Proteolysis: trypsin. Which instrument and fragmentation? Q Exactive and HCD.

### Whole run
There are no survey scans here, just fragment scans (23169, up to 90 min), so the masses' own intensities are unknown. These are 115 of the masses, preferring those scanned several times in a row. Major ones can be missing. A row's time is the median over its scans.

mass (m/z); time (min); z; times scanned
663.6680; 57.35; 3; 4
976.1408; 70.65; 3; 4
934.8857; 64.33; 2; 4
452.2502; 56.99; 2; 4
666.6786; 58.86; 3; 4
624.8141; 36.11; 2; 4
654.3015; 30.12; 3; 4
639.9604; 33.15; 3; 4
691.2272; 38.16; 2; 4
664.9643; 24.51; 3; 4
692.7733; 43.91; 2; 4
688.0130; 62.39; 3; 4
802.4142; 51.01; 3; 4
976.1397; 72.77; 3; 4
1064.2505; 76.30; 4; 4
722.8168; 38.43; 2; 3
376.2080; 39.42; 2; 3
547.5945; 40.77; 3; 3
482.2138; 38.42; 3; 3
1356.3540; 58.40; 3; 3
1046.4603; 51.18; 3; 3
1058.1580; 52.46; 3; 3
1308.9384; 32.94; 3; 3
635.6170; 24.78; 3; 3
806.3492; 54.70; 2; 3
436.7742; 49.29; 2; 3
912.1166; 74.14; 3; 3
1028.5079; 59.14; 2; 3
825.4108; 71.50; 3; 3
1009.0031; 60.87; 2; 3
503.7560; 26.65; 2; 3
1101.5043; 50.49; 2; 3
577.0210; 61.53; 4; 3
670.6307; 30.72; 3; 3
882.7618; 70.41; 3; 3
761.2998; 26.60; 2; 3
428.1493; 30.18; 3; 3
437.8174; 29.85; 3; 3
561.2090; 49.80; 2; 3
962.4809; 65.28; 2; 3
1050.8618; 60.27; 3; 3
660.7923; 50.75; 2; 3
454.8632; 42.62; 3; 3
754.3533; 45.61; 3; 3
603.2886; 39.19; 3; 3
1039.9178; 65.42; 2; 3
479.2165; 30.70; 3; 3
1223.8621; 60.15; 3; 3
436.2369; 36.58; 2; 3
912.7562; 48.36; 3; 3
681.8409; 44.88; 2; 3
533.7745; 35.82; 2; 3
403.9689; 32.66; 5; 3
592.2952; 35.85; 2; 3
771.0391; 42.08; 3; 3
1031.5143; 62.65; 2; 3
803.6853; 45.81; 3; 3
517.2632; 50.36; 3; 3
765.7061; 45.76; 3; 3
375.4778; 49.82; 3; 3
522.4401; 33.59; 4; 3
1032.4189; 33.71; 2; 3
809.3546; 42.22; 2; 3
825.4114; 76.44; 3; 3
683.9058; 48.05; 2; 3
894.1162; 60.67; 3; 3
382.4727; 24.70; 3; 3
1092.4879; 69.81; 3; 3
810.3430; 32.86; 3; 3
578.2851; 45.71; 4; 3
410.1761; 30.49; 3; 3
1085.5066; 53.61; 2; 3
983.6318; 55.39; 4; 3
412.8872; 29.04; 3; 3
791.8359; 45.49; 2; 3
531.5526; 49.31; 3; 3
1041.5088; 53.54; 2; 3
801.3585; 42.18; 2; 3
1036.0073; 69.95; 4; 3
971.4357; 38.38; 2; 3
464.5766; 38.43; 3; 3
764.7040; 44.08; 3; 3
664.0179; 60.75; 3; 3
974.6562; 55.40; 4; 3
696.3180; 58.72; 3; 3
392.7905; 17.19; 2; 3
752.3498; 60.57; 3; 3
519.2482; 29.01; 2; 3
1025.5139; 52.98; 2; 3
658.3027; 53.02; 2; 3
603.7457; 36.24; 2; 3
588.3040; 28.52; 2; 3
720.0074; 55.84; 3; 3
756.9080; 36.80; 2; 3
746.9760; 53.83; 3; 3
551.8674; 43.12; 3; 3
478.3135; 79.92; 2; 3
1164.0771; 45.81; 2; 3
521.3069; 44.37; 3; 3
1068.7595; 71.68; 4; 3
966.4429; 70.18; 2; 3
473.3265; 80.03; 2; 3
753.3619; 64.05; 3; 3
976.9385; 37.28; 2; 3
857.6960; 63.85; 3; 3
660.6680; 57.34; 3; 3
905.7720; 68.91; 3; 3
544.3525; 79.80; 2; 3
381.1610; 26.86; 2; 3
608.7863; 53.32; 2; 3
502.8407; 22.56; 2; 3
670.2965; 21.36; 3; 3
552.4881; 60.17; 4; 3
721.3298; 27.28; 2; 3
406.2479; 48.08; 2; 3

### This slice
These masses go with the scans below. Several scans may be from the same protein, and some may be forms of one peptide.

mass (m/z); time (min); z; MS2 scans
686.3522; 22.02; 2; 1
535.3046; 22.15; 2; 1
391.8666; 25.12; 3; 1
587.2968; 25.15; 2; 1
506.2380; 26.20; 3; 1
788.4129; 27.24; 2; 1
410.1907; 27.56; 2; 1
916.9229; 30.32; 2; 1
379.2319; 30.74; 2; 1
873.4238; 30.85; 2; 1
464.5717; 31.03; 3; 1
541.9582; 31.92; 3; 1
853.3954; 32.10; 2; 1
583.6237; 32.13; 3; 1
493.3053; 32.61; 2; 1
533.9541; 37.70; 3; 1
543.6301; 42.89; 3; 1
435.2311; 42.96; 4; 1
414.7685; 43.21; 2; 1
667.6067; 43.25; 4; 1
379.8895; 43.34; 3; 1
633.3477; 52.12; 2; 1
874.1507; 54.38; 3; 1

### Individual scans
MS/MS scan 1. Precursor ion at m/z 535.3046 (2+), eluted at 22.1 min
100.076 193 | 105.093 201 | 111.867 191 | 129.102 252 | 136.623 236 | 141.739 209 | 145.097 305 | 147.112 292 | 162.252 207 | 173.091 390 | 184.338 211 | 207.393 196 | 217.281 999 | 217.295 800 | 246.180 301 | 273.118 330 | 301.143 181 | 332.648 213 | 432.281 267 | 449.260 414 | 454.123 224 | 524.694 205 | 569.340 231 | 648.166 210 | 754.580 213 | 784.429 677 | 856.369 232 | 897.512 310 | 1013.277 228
What it could be:
#1 ATISQHSVVK	near certain, 99%
What each peak is: 784.43: y7, 449.26: y8(2+), 173.09: b2, 897.51: y8, 145.10: a2, 246.18: y2, 147.11: y1, 432.28: y4, 129.10: y1-H2O, 569.34: y5

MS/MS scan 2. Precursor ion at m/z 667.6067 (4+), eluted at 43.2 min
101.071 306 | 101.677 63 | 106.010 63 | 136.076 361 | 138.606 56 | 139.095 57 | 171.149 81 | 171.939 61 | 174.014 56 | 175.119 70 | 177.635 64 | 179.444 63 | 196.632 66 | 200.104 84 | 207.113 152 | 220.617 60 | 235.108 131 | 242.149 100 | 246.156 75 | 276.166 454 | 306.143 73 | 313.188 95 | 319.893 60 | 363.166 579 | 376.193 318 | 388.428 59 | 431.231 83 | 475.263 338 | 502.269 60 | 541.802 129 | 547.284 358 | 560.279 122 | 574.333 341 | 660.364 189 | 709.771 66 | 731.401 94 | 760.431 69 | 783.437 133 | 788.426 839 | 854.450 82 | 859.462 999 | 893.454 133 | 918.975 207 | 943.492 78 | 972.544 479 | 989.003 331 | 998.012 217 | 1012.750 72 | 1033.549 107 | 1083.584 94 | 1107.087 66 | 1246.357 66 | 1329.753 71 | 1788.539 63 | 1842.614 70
What it could be:
#1 VTSREPIVGGDRPELTEASVVVSGGR	very likely, 90%
What each peak is: 547.28: b11-H2O(2+), 574.33: y6, 475.26: y5, 989.00: b19-H2O(2+), 376.19: y4, 998.01: b19(2+), 918.98: b17(2+), 783.44: b7, 893.45: y18(2+), 854.45: b16(2+), 943.49: y10-NH3, 175.12: y1, 760.43: y8

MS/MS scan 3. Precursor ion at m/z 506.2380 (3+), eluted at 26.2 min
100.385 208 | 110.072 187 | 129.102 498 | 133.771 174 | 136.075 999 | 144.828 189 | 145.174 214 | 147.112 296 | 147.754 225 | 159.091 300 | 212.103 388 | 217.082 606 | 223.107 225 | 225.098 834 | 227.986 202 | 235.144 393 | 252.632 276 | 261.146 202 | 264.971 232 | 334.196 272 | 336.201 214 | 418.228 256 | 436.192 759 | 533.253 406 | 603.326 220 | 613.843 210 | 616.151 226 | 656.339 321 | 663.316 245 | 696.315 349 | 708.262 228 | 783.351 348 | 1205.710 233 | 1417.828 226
What it could be:
#1 SHPNINASYDEAAK	near certain, 99%
What each peak is: 136.08: imm Y, 225.10: b2, 436.19: b4, 129.10: y1-H2O, 533.25: y5, 212.10: int PN, 696.32: y6, 783.35: y7, 147.11: y1, 418.23: y4, 663.32: b6, 110.07: imm H

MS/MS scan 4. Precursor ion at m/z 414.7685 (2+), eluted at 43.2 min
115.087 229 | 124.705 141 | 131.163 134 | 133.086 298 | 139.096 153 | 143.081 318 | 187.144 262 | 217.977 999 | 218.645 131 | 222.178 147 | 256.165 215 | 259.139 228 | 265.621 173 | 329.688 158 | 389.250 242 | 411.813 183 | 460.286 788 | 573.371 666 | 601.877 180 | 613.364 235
What it could be:
#1 AALLALTR	near certain, 98%
What each peak is: 460.29: y4, 573.37: y5, 143.08: b2, 389.25: y3, 115.09: a2, 259.14: y2-NH3, 256.17: b3

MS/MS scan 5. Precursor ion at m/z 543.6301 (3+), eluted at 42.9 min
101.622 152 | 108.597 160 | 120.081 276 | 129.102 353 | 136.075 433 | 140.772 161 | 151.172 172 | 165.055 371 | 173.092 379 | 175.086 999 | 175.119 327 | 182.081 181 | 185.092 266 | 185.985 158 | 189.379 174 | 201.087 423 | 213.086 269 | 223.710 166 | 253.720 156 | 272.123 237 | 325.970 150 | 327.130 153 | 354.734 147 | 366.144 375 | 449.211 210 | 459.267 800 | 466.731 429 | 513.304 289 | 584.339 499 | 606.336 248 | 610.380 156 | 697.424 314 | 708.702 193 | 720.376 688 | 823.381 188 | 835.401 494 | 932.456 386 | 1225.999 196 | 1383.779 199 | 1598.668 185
What it could be:
#1 LAKDVGIPDNFGQVR	near certain, 99%
What each peak is: 459.27: y4, 720.38: y6, 584.34: b6, 835.40: y7, 466.73: y8(2+), 932.46: y8, 175.12: y1, 697.42: b7, 120.08: imm F, 606.34: y5, 272.12: int DVG, 327.13: int PDN

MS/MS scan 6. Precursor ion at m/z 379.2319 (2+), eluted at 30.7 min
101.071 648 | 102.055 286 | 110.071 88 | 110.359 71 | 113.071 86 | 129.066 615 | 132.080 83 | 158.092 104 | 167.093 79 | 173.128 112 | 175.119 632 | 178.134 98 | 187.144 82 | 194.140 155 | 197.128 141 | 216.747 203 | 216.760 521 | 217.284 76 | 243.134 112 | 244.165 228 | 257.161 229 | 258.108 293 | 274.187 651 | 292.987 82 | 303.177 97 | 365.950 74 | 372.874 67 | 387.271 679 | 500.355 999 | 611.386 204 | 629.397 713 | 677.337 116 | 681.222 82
What it could be:
#1 GAELIVR	near certain, 99%
What each peak is: 500.36: y4, 629.40: y5, 387.27: y3, 274.19: y2, 101.07: a2, 175.12: y1, 129.07: b2, 258.11: b3, 102.06: imm E, 257.16: y2-NH3, 611.39: y5-H2O, 243.13: int EL, 158.09: y1-NH3

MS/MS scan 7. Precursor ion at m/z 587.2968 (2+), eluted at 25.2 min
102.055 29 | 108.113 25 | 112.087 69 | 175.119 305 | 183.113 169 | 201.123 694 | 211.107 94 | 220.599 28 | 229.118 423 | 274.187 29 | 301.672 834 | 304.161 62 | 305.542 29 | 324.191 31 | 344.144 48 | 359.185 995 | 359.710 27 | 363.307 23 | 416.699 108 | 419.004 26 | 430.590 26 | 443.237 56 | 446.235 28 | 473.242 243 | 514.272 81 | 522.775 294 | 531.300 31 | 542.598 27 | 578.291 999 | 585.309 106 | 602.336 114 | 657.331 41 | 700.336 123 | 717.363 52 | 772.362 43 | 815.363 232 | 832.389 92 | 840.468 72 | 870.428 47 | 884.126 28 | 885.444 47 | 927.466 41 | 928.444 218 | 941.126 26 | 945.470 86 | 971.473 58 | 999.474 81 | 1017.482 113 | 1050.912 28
What it could be:
#1 EVLDDAARER	near certain, 99%
What each peak is: 578.29: prec-H2O(2+), 359.19: y6(2+), 301.67: y5(2+), 201.12: a2, 229.12: b2, 175.12: y1, 522.78: y9(2+), 473.24: y8(2+), 815.36: y7-NH3, 928.44: y8-NH3, 700.34: y6-NH3, 602.34: y5, 416.70: y7(2+), 585.31: y5-NH3, 211.11: b2-H2O, 832.39: y7, 945.47: y8, 999.47: b9, 514.27: y4-NH3, 112.09: imm R-NH3, 304.16: y2, 971.47: a9, 443.24: y3-NH3, 717.36: y6, 344.14: int LDD, 870.43: b8, 927.47: y8-H2O, 324.19: b3-H2O, 531.30: y4, 102.06: a1

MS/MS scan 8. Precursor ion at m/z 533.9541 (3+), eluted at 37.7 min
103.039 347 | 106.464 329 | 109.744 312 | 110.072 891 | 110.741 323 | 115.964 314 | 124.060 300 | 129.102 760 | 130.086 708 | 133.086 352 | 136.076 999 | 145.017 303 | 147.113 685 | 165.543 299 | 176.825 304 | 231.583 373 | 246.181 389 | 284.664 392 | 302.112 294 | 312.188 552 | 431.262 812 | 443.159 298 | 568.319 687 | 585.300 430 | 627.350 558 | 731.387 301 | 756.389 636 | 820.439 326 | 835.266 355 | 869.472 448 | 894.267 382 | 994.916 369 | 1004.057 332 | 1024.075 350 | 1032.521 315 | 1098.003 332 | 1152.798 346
What it could be:
#1 LREIDELYHGQVK	near certain, 99%
What each peak is: 136.08: imm Y, 110.07: imm H, 431.26: y4, 129.10: y1-H2O, 130.09: y1-NH3, 568.32: y5, 147.11: y1, 756.39: b6, 627.35: b5, 869.47: b7, 585.30: b9(2+), 284.66: y5(2+), 246.18: y2, 731.39: y6

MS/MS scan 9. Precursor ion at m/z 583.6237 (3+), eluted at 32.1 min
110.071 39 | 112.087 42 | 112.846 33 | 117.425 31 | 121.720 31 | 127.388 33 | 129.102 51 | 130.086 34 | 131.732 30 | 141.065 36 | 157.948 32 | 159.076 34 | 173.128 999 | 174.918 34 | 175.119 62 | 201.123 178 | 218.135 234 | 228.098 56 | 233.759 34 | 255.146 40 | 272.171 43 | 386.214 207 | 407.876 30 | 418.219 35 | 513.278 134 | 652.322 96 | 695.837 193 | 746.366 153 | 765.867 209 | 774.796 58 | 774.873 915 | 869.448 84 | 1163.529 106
What it could be:
#1 SLGTSYDRPASLDNPR	near certain, 99%
What each peak is: 173.13: a2, 774.87: y14(2+), 765.87: y14-H2O(2+), 386.21: y3, 695.84: y12(2+), 201.12: b2, 746.37: y13(2+), 513.28: y9(2+), 652.32: y11(2+), 869.45: y8, 175.12: y1, 272.17: y2, 112.09: imm R-NH3, 255.15: y2-NH3, 141.07: int GT-H2O, 159.08: int GT

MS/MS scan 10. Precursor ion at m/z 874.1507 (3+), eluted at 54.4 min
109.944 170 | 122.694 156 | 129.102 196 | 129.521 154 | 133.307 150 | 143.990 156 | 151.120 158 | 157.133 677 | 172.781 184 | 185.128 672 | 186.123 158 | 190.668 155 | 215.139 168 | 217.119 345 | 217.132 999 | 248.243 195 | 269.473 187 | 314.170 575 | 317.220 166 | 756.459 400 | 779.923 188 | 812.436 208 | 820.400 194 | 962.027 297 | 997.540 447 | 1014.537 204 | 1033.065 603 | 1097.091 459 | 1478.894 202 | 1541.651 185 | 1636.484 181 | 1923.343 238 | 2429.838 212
What it could be:
#1 ALELQAASVLERQPVEEPLQTGIK isolated at M+1	very likely, 90%
What each peak is: 157.13: a2, 185.13: b2, 1033.07: y19(2+), 314.17: b3, 1097.09: y20(2+), 997.54: y18(2+), 756.46: y7, 962.03: y17(2+), 812.44: y14(2+), 1014.54: y9, 129.10: y1-H2O, 317.22: y3

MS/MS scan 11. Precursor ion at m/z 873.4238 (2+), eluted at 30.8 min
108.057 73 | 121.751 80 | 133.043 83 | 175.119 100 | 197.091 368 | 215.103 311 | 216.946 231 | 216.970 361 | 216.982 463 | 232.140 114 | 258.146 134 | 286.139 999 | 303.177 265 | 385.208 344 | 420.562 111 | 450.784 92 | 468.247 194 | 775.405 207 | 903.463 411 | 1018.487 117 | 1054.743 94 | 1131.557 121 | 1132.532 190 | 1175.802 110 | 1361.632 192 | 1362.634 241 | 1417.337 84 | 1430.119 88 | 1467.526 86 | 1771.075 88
What it could be:
#1 (+42.01)-TAAVTENNGAGSASAVAGR	near certain, 99%
What each peak is: 286.14: b3, 903.46: y11, 197.09: b2-H2O, 385.21: b4, 215.10: b2, 303.18: y3, 1362.63: y15 M+1, 775.41: y9, 468.25: b5-H2O, 1361.63: y15, 258.15: a3, 1131.56: y13, 232.14: y2, 175.12: y1

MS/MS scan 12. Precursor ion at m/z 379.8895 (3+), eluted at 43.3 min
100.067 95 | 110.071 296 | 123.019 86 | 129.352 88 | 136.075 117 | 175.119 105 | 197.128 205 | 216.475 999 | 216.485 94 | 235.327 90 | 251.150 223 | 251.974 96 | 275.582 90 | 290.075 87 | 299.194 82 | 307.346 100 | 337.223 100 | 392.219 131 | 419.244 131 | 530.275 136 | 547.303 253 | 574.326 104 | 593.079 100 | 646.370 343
What it could be:
#1 QLLHVQMLR	near certain, 99%
What each peak is: 646.37: y5, 110.07: imm H, 547.30: y4, 530.28: y4-NH3, 392.22: y6(2+), 419.24: y3, 175.12: y1, 337.22: b3-H2O

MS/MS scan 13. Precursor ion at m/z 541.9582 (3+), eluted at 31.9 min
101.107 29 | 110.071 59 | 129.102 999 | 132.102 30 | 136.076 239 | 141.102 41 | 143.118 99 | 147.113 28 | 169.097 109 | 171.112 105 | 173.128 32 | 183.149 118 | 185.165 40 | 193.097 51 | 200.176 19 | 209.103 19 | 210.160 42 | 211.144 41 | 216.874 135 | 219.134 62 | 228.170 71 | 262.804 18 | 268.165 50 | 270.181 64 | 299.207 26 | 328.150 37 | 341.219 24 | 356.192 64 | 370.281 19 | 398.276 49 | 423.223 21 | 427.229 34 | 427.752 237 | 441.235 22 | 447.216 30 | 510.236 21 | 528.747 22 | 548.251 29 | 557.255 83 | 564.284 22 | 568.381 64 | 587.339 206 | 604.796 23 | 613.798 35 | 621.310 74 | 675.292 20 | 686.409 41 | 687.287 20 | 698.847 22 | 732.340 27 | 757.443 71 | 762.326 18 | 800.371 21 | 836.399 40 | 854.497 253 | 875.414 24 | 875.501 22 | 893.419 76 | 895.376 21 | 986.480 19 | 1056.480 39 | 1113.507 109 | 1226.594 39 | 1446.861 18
What it could be:
#1 KVAVIGYGSQGHAHSL	near certain, 99%
What each peak is: 136.08: imm Y, 1113.51: y11, 557.26: y11(2+), 893.42: y9, 621.31: y6, 228.17: b2, 270.18: int VAV, 568.38: b6, 356.19: y3, 219.13: y2, 110.07: imm H, 398.28: b4, 210.16: b2-H2O, 141.10: b3-H2O(2+), 211.14: b2-NH3, 836.40: y8, 1056.48: y10, 1226.59: y12, 613.80: y12(2+), 427.23: y4, 447.22: y9(2+), 132.10: y1, 548.25: y11-H2O(2+), 101.11: a1, 732.34: y7-NH3, 299.21: b3, 341.22: int AVIG, 875.41: y9-H2O, 604.80: y12-H2O(2+), 564.28: y5, 875.50: b9, 528.75: y10(2+), 698.85: y14(2+), 200.18: a2, 370.28: a4

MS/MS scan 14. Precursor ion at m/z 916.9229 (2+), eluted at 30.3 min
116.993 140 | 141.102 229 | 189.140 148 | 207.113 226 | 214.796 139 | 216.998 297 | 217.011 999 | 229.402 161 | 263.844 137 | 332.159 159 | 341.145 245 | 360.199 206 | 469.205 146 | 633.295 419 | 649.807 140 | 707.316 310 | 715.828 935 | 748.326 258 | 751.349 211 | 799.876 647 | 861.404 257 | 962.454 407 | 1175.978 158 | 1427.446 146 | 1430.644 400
What it could be:
#1 YAPAPDQQTLDTGDAGGR	very likely, 90%
What each peak is: 715.83: y14(2+), 799.88: y16(2+), 633.30: y7, 962.45: y10, 1430.64: y14, 707.32: y14-NH3(2+), 748.33: y8, 861.40: y9, 341.15: int PDQ, 207.11: a2, 751.35: y15(2+), 360.20: y4, 332.16: b3, 469.21: int PDQQ

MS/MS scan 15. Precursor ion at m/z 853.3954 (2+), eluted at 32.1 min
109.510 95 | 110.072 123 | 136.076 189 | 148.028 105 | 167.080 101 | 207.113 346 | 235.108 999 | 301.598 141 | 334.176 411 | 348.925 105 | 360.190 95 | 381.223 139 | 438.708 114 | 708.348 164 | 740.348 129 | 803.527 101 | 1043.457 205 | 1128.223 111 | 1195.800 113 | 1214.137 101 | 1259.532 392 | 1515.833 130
What it could be:
#1 AYVITDTSDMNNPHK	very likely, 90%
What each peak is: 235.11: b2, 334.18: b3, 1259.53: y11, 207.11: a2, 1043.46: y9, 136.08: imm Y, 381.22: y3, 740.35: y6, 110.07: imm H

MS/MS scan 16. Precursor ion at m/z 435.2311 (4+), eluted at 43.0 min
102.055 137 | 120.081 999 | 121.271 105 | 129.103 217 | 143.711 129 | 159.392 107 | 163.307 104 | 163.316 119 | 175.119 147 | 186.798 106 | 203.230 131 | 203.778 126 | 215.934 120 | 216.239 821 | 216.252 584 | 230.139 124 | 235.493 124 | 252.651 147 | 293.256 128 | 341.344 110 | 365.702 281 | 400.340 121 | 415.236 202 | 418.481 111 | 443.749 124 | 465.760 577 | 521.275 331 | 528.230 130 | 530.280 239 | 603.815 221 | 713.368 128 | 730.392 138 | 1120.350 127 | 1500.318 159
What it could be:
#1 AKNAFFETVAEAQRR	near certain, 99%
What each peak is: 120.08: imm F, 465.76: y8(2+), 521.28: y9-H2O(2+), 365.70: y6(2+), 530.28: y9(2+), 603.82: y10(2+), 415.24: y7(2+), 175.12: y1, 730.39: y6, 102.06: imm E, 713.37: y6-NH3

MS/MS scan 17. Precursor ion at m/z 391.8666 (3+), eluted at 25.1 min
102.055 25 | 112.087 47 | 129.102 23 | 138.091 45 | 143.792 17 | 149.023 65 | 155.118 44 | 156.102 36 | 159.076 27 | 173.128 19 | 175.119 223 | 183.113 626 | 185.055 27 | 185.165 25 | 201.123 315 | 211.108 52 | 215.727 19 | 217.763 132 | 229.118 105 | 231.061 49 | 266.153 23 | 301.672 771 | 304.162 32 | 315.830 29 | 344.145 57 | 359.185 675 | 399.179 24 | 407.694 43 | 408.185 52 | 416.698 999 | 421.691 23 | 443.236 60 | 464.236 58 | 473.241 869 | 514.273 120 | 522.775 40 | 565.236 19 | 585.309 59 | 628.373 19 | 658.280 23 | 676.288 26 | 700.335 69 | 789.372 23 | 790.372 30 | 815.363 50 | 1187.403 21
Same neutral mass as scan 7, at another charge and at about the same time. Recurring here: that scan's b2, y1, y2, y5(2+), y6(2+), y7(2+), y8(2+) and y9(2+).
What it could be:
#1 EVLDDAARER	near certain, 99%
What each peak is: 416.70: y7(2+), 473.24: y8(2+), 301.67: y5(2+), 359.19: y6(2+), 201.12: a2, 175.12: y1, 514.27: y4-NH3, 229.12: b2, 700.34: y6-NH3, 443.24: y3-NH3, 585.31: y5-NH3, 464.24: y8-H2O(2+), 344.15: int LDD, 211.11: b2-H2O, 408.19: y7-NH3(2+), 815.36: y7-NH3, 231.06: int DD, 112.09: imm R-NH3, 407.69: y7-H2O(2+), 522.78: y9(2+), 304.16: y2, 315.83: y8(3+), 102.06: a1, 266.15: y4(2+)

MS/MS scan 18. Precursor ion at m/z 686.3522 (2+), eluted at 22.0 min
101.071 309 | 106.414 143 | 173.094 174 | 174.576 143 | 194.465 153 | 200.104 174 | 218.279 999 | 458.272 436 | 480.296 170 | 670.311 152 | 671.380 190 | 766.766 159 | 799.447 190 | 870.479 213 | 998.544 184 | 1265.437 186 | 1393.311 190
What it could be:
#1 SSQAQAQGGVPVSR	very likely, 90%
What each peak is: 458.27: y4, 101.07: imm Q, 870.48: y9, 671.38: y7, 799.45: y8, 998.54: y10

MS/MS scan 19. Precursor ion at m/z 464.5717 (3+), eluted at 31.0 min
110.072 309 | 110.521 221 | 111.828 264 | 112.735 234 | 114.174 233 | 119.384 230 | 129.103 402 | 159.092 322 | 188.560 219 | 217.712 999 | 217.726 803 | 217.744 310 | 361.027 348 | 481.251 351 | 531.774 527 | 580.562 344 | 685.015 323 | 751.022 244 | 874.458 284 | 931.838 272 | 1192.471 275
What it could be:
#1 IDTTSELEKAER	very likely, 90%
What each peak is: 531.77: y9(2+), 481.25: y8(2+), 874.46: y7

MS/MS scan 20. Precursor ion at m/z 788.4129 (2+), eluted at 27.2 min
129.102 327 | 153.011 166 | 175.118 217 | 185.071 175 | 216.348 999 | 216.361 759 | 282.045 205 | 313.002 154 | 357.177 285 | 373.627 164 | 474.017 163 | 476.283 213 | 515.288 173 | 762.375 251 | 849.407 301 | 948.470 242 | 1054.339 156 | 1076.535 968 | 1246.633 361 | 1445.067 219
What it could be:
#1 AKEAVGAVSGNDSLTR isolated at M+1	very likely, 90%
What each peak is: 1076.54: y11, 1246.63: y13, 849.41: y8, 357.18: int EAVG, 762.38: y7, 948.47: y9, 175.12: y1, 476.28: y4

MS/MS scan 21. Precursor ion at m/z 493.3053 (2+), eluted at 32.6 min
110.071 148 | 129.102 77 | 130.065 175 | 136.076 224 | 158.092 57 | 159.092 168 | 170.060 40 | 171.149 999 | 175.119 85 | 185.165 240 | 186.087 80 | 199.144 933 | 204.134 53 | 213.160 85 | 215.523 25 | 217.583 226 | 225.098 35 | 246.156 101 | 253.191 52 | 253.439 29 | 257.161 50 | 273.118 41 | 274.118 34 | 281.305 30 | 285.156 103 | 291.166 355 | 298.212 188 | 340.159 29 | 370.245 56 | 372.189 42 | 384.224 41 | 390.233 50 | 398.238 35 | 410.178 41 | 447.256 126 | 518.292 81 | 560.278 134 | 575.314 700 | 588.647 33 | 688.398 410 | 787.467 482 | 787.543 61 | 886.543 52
What it could be:
#1 VVVIGAGVSGK	near certain, 99%
What each peak is: 171.15: a2, 199.14: b2, 575.31: y7, 787.47: y9, 688.40: y8, 291.17: y3, 185.17: int VI-CO, 298.21: b3, 447.26: y5, 285.16: int GAGV, 213.16: int VI, 518.29: y6, 186.09: int GAG, 129.10: y1-H2O, 204.13: y2, 886.54: y10, 390.23: y4

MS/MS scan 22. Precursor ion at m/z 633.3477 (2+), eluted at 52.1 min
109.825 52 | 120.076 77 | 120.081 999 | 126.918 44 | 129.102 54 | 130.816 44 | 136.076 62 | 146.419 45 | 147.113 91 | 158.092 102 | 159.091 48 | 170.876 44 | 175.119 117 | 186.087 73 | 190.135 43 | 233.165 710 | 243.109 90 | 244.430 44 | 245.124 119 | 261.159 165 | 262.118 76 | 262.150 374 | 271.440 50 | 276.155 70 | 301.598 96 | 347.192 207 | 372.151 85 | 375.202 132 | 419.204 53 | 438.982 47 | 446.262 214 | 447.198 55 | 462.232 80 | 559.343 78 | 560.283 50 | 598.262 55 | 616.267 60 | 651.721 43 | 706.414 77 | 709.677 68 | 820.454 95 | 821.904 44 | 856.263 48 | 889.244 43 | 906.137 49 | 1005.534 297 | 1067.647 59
What it could be:
#1 FLGQNFIVAEK	near certain, 99%
What each peak is: 120.08: imm F, 233.17: a2, 1005.53: y9, 446.26: y4, 347.19: y3, 261.16: b2, 375.20: int NFI, 158.09: int GQ-CO, 820.45: y7, 147.11: y1, 243.11: int QN, 559.34: y5, 706.41: y6, 262.12: int NF, 186.09: int GQ, 276.16: y2, 447.20: int GQNF, 129.10: y1-H2O, 560.28: b5

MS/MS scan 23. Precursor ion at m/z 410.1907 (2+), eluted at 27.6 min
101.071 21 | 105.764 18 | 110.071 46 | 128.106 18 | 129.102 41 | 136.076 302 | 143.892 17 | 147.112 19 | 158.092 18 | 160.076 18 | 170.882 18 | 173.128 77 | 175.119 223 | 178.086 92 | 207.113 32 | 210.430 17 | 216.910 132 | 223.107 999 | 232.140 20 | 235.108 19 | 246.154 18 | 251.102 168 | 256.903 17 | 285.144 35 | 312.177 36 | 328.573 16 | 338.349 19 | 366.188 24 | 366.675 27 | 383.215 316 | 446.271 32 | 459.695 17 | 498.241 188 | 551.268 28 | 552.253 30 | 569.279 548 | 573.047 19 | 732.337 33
What it could be:
#1 SYADAHR	near certain, 99%
What each peak is: 223.11: a2, 569.28: y5, 383.22: y3, 136.08: imm Y, 175.12: y1, 498.24: y4, 251.10: b2, 110.07: imm H, 312.18: y2, 285.14: y5(2+), 732.34: y6, 207.11: int YA-CO, 552.25: y5-NH3, 551.27: y5-H2O, 366.68: y6(2+), 366.19: y3-NH3, 235.11: int YA, 158.09: y1-NH3

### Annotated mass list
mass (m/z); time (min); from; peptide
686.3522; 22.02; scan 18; SSQAQAQGGVPVSR
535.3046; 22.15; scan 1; ATISQHSVVK
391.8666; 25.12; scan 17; EVLDDAARER
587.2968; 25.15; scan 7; EVLDDAARER
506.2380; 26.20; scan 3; SHPNINASYDEAAK
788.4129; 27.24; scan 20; AKEAVGAVSGNDSLTR isolated at M+1
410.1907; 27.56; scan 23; SYADAHR
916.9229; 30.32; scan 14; YAPAPDQQTLDTGDAGGR
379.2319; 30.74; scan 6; GAELIVR
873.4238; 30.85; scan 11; (+42.01)-TAAVTENNGAGSASAVAGR
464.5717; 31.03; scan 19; IDTTSELEKAER
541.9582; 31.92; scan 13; KVAVIGYGSQGHAHSL
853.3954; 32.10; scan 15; AYVITDTSDMNNPHK
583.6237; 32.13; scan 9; SLGTSYDRPASLDNPR
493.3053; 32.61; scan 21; VVVIGAGVSGK
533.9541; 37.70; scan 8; LREIDELYHGQVK
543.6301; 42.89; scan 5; LAKDVGIPDNFGQVR
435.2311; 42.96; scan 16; AKNAFFETVAEAQRR
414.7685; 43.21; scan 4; AALLALTR
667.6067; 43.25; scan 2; VTSREPIVGGDRPELTEASVVVSGGR
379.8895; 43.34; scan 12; QLLHVQMLR
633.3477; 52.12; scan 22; FLGQNFIVAEK
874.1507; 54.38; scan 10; ALELQAASVLERQPVEEPLQTGIK isolated at M+1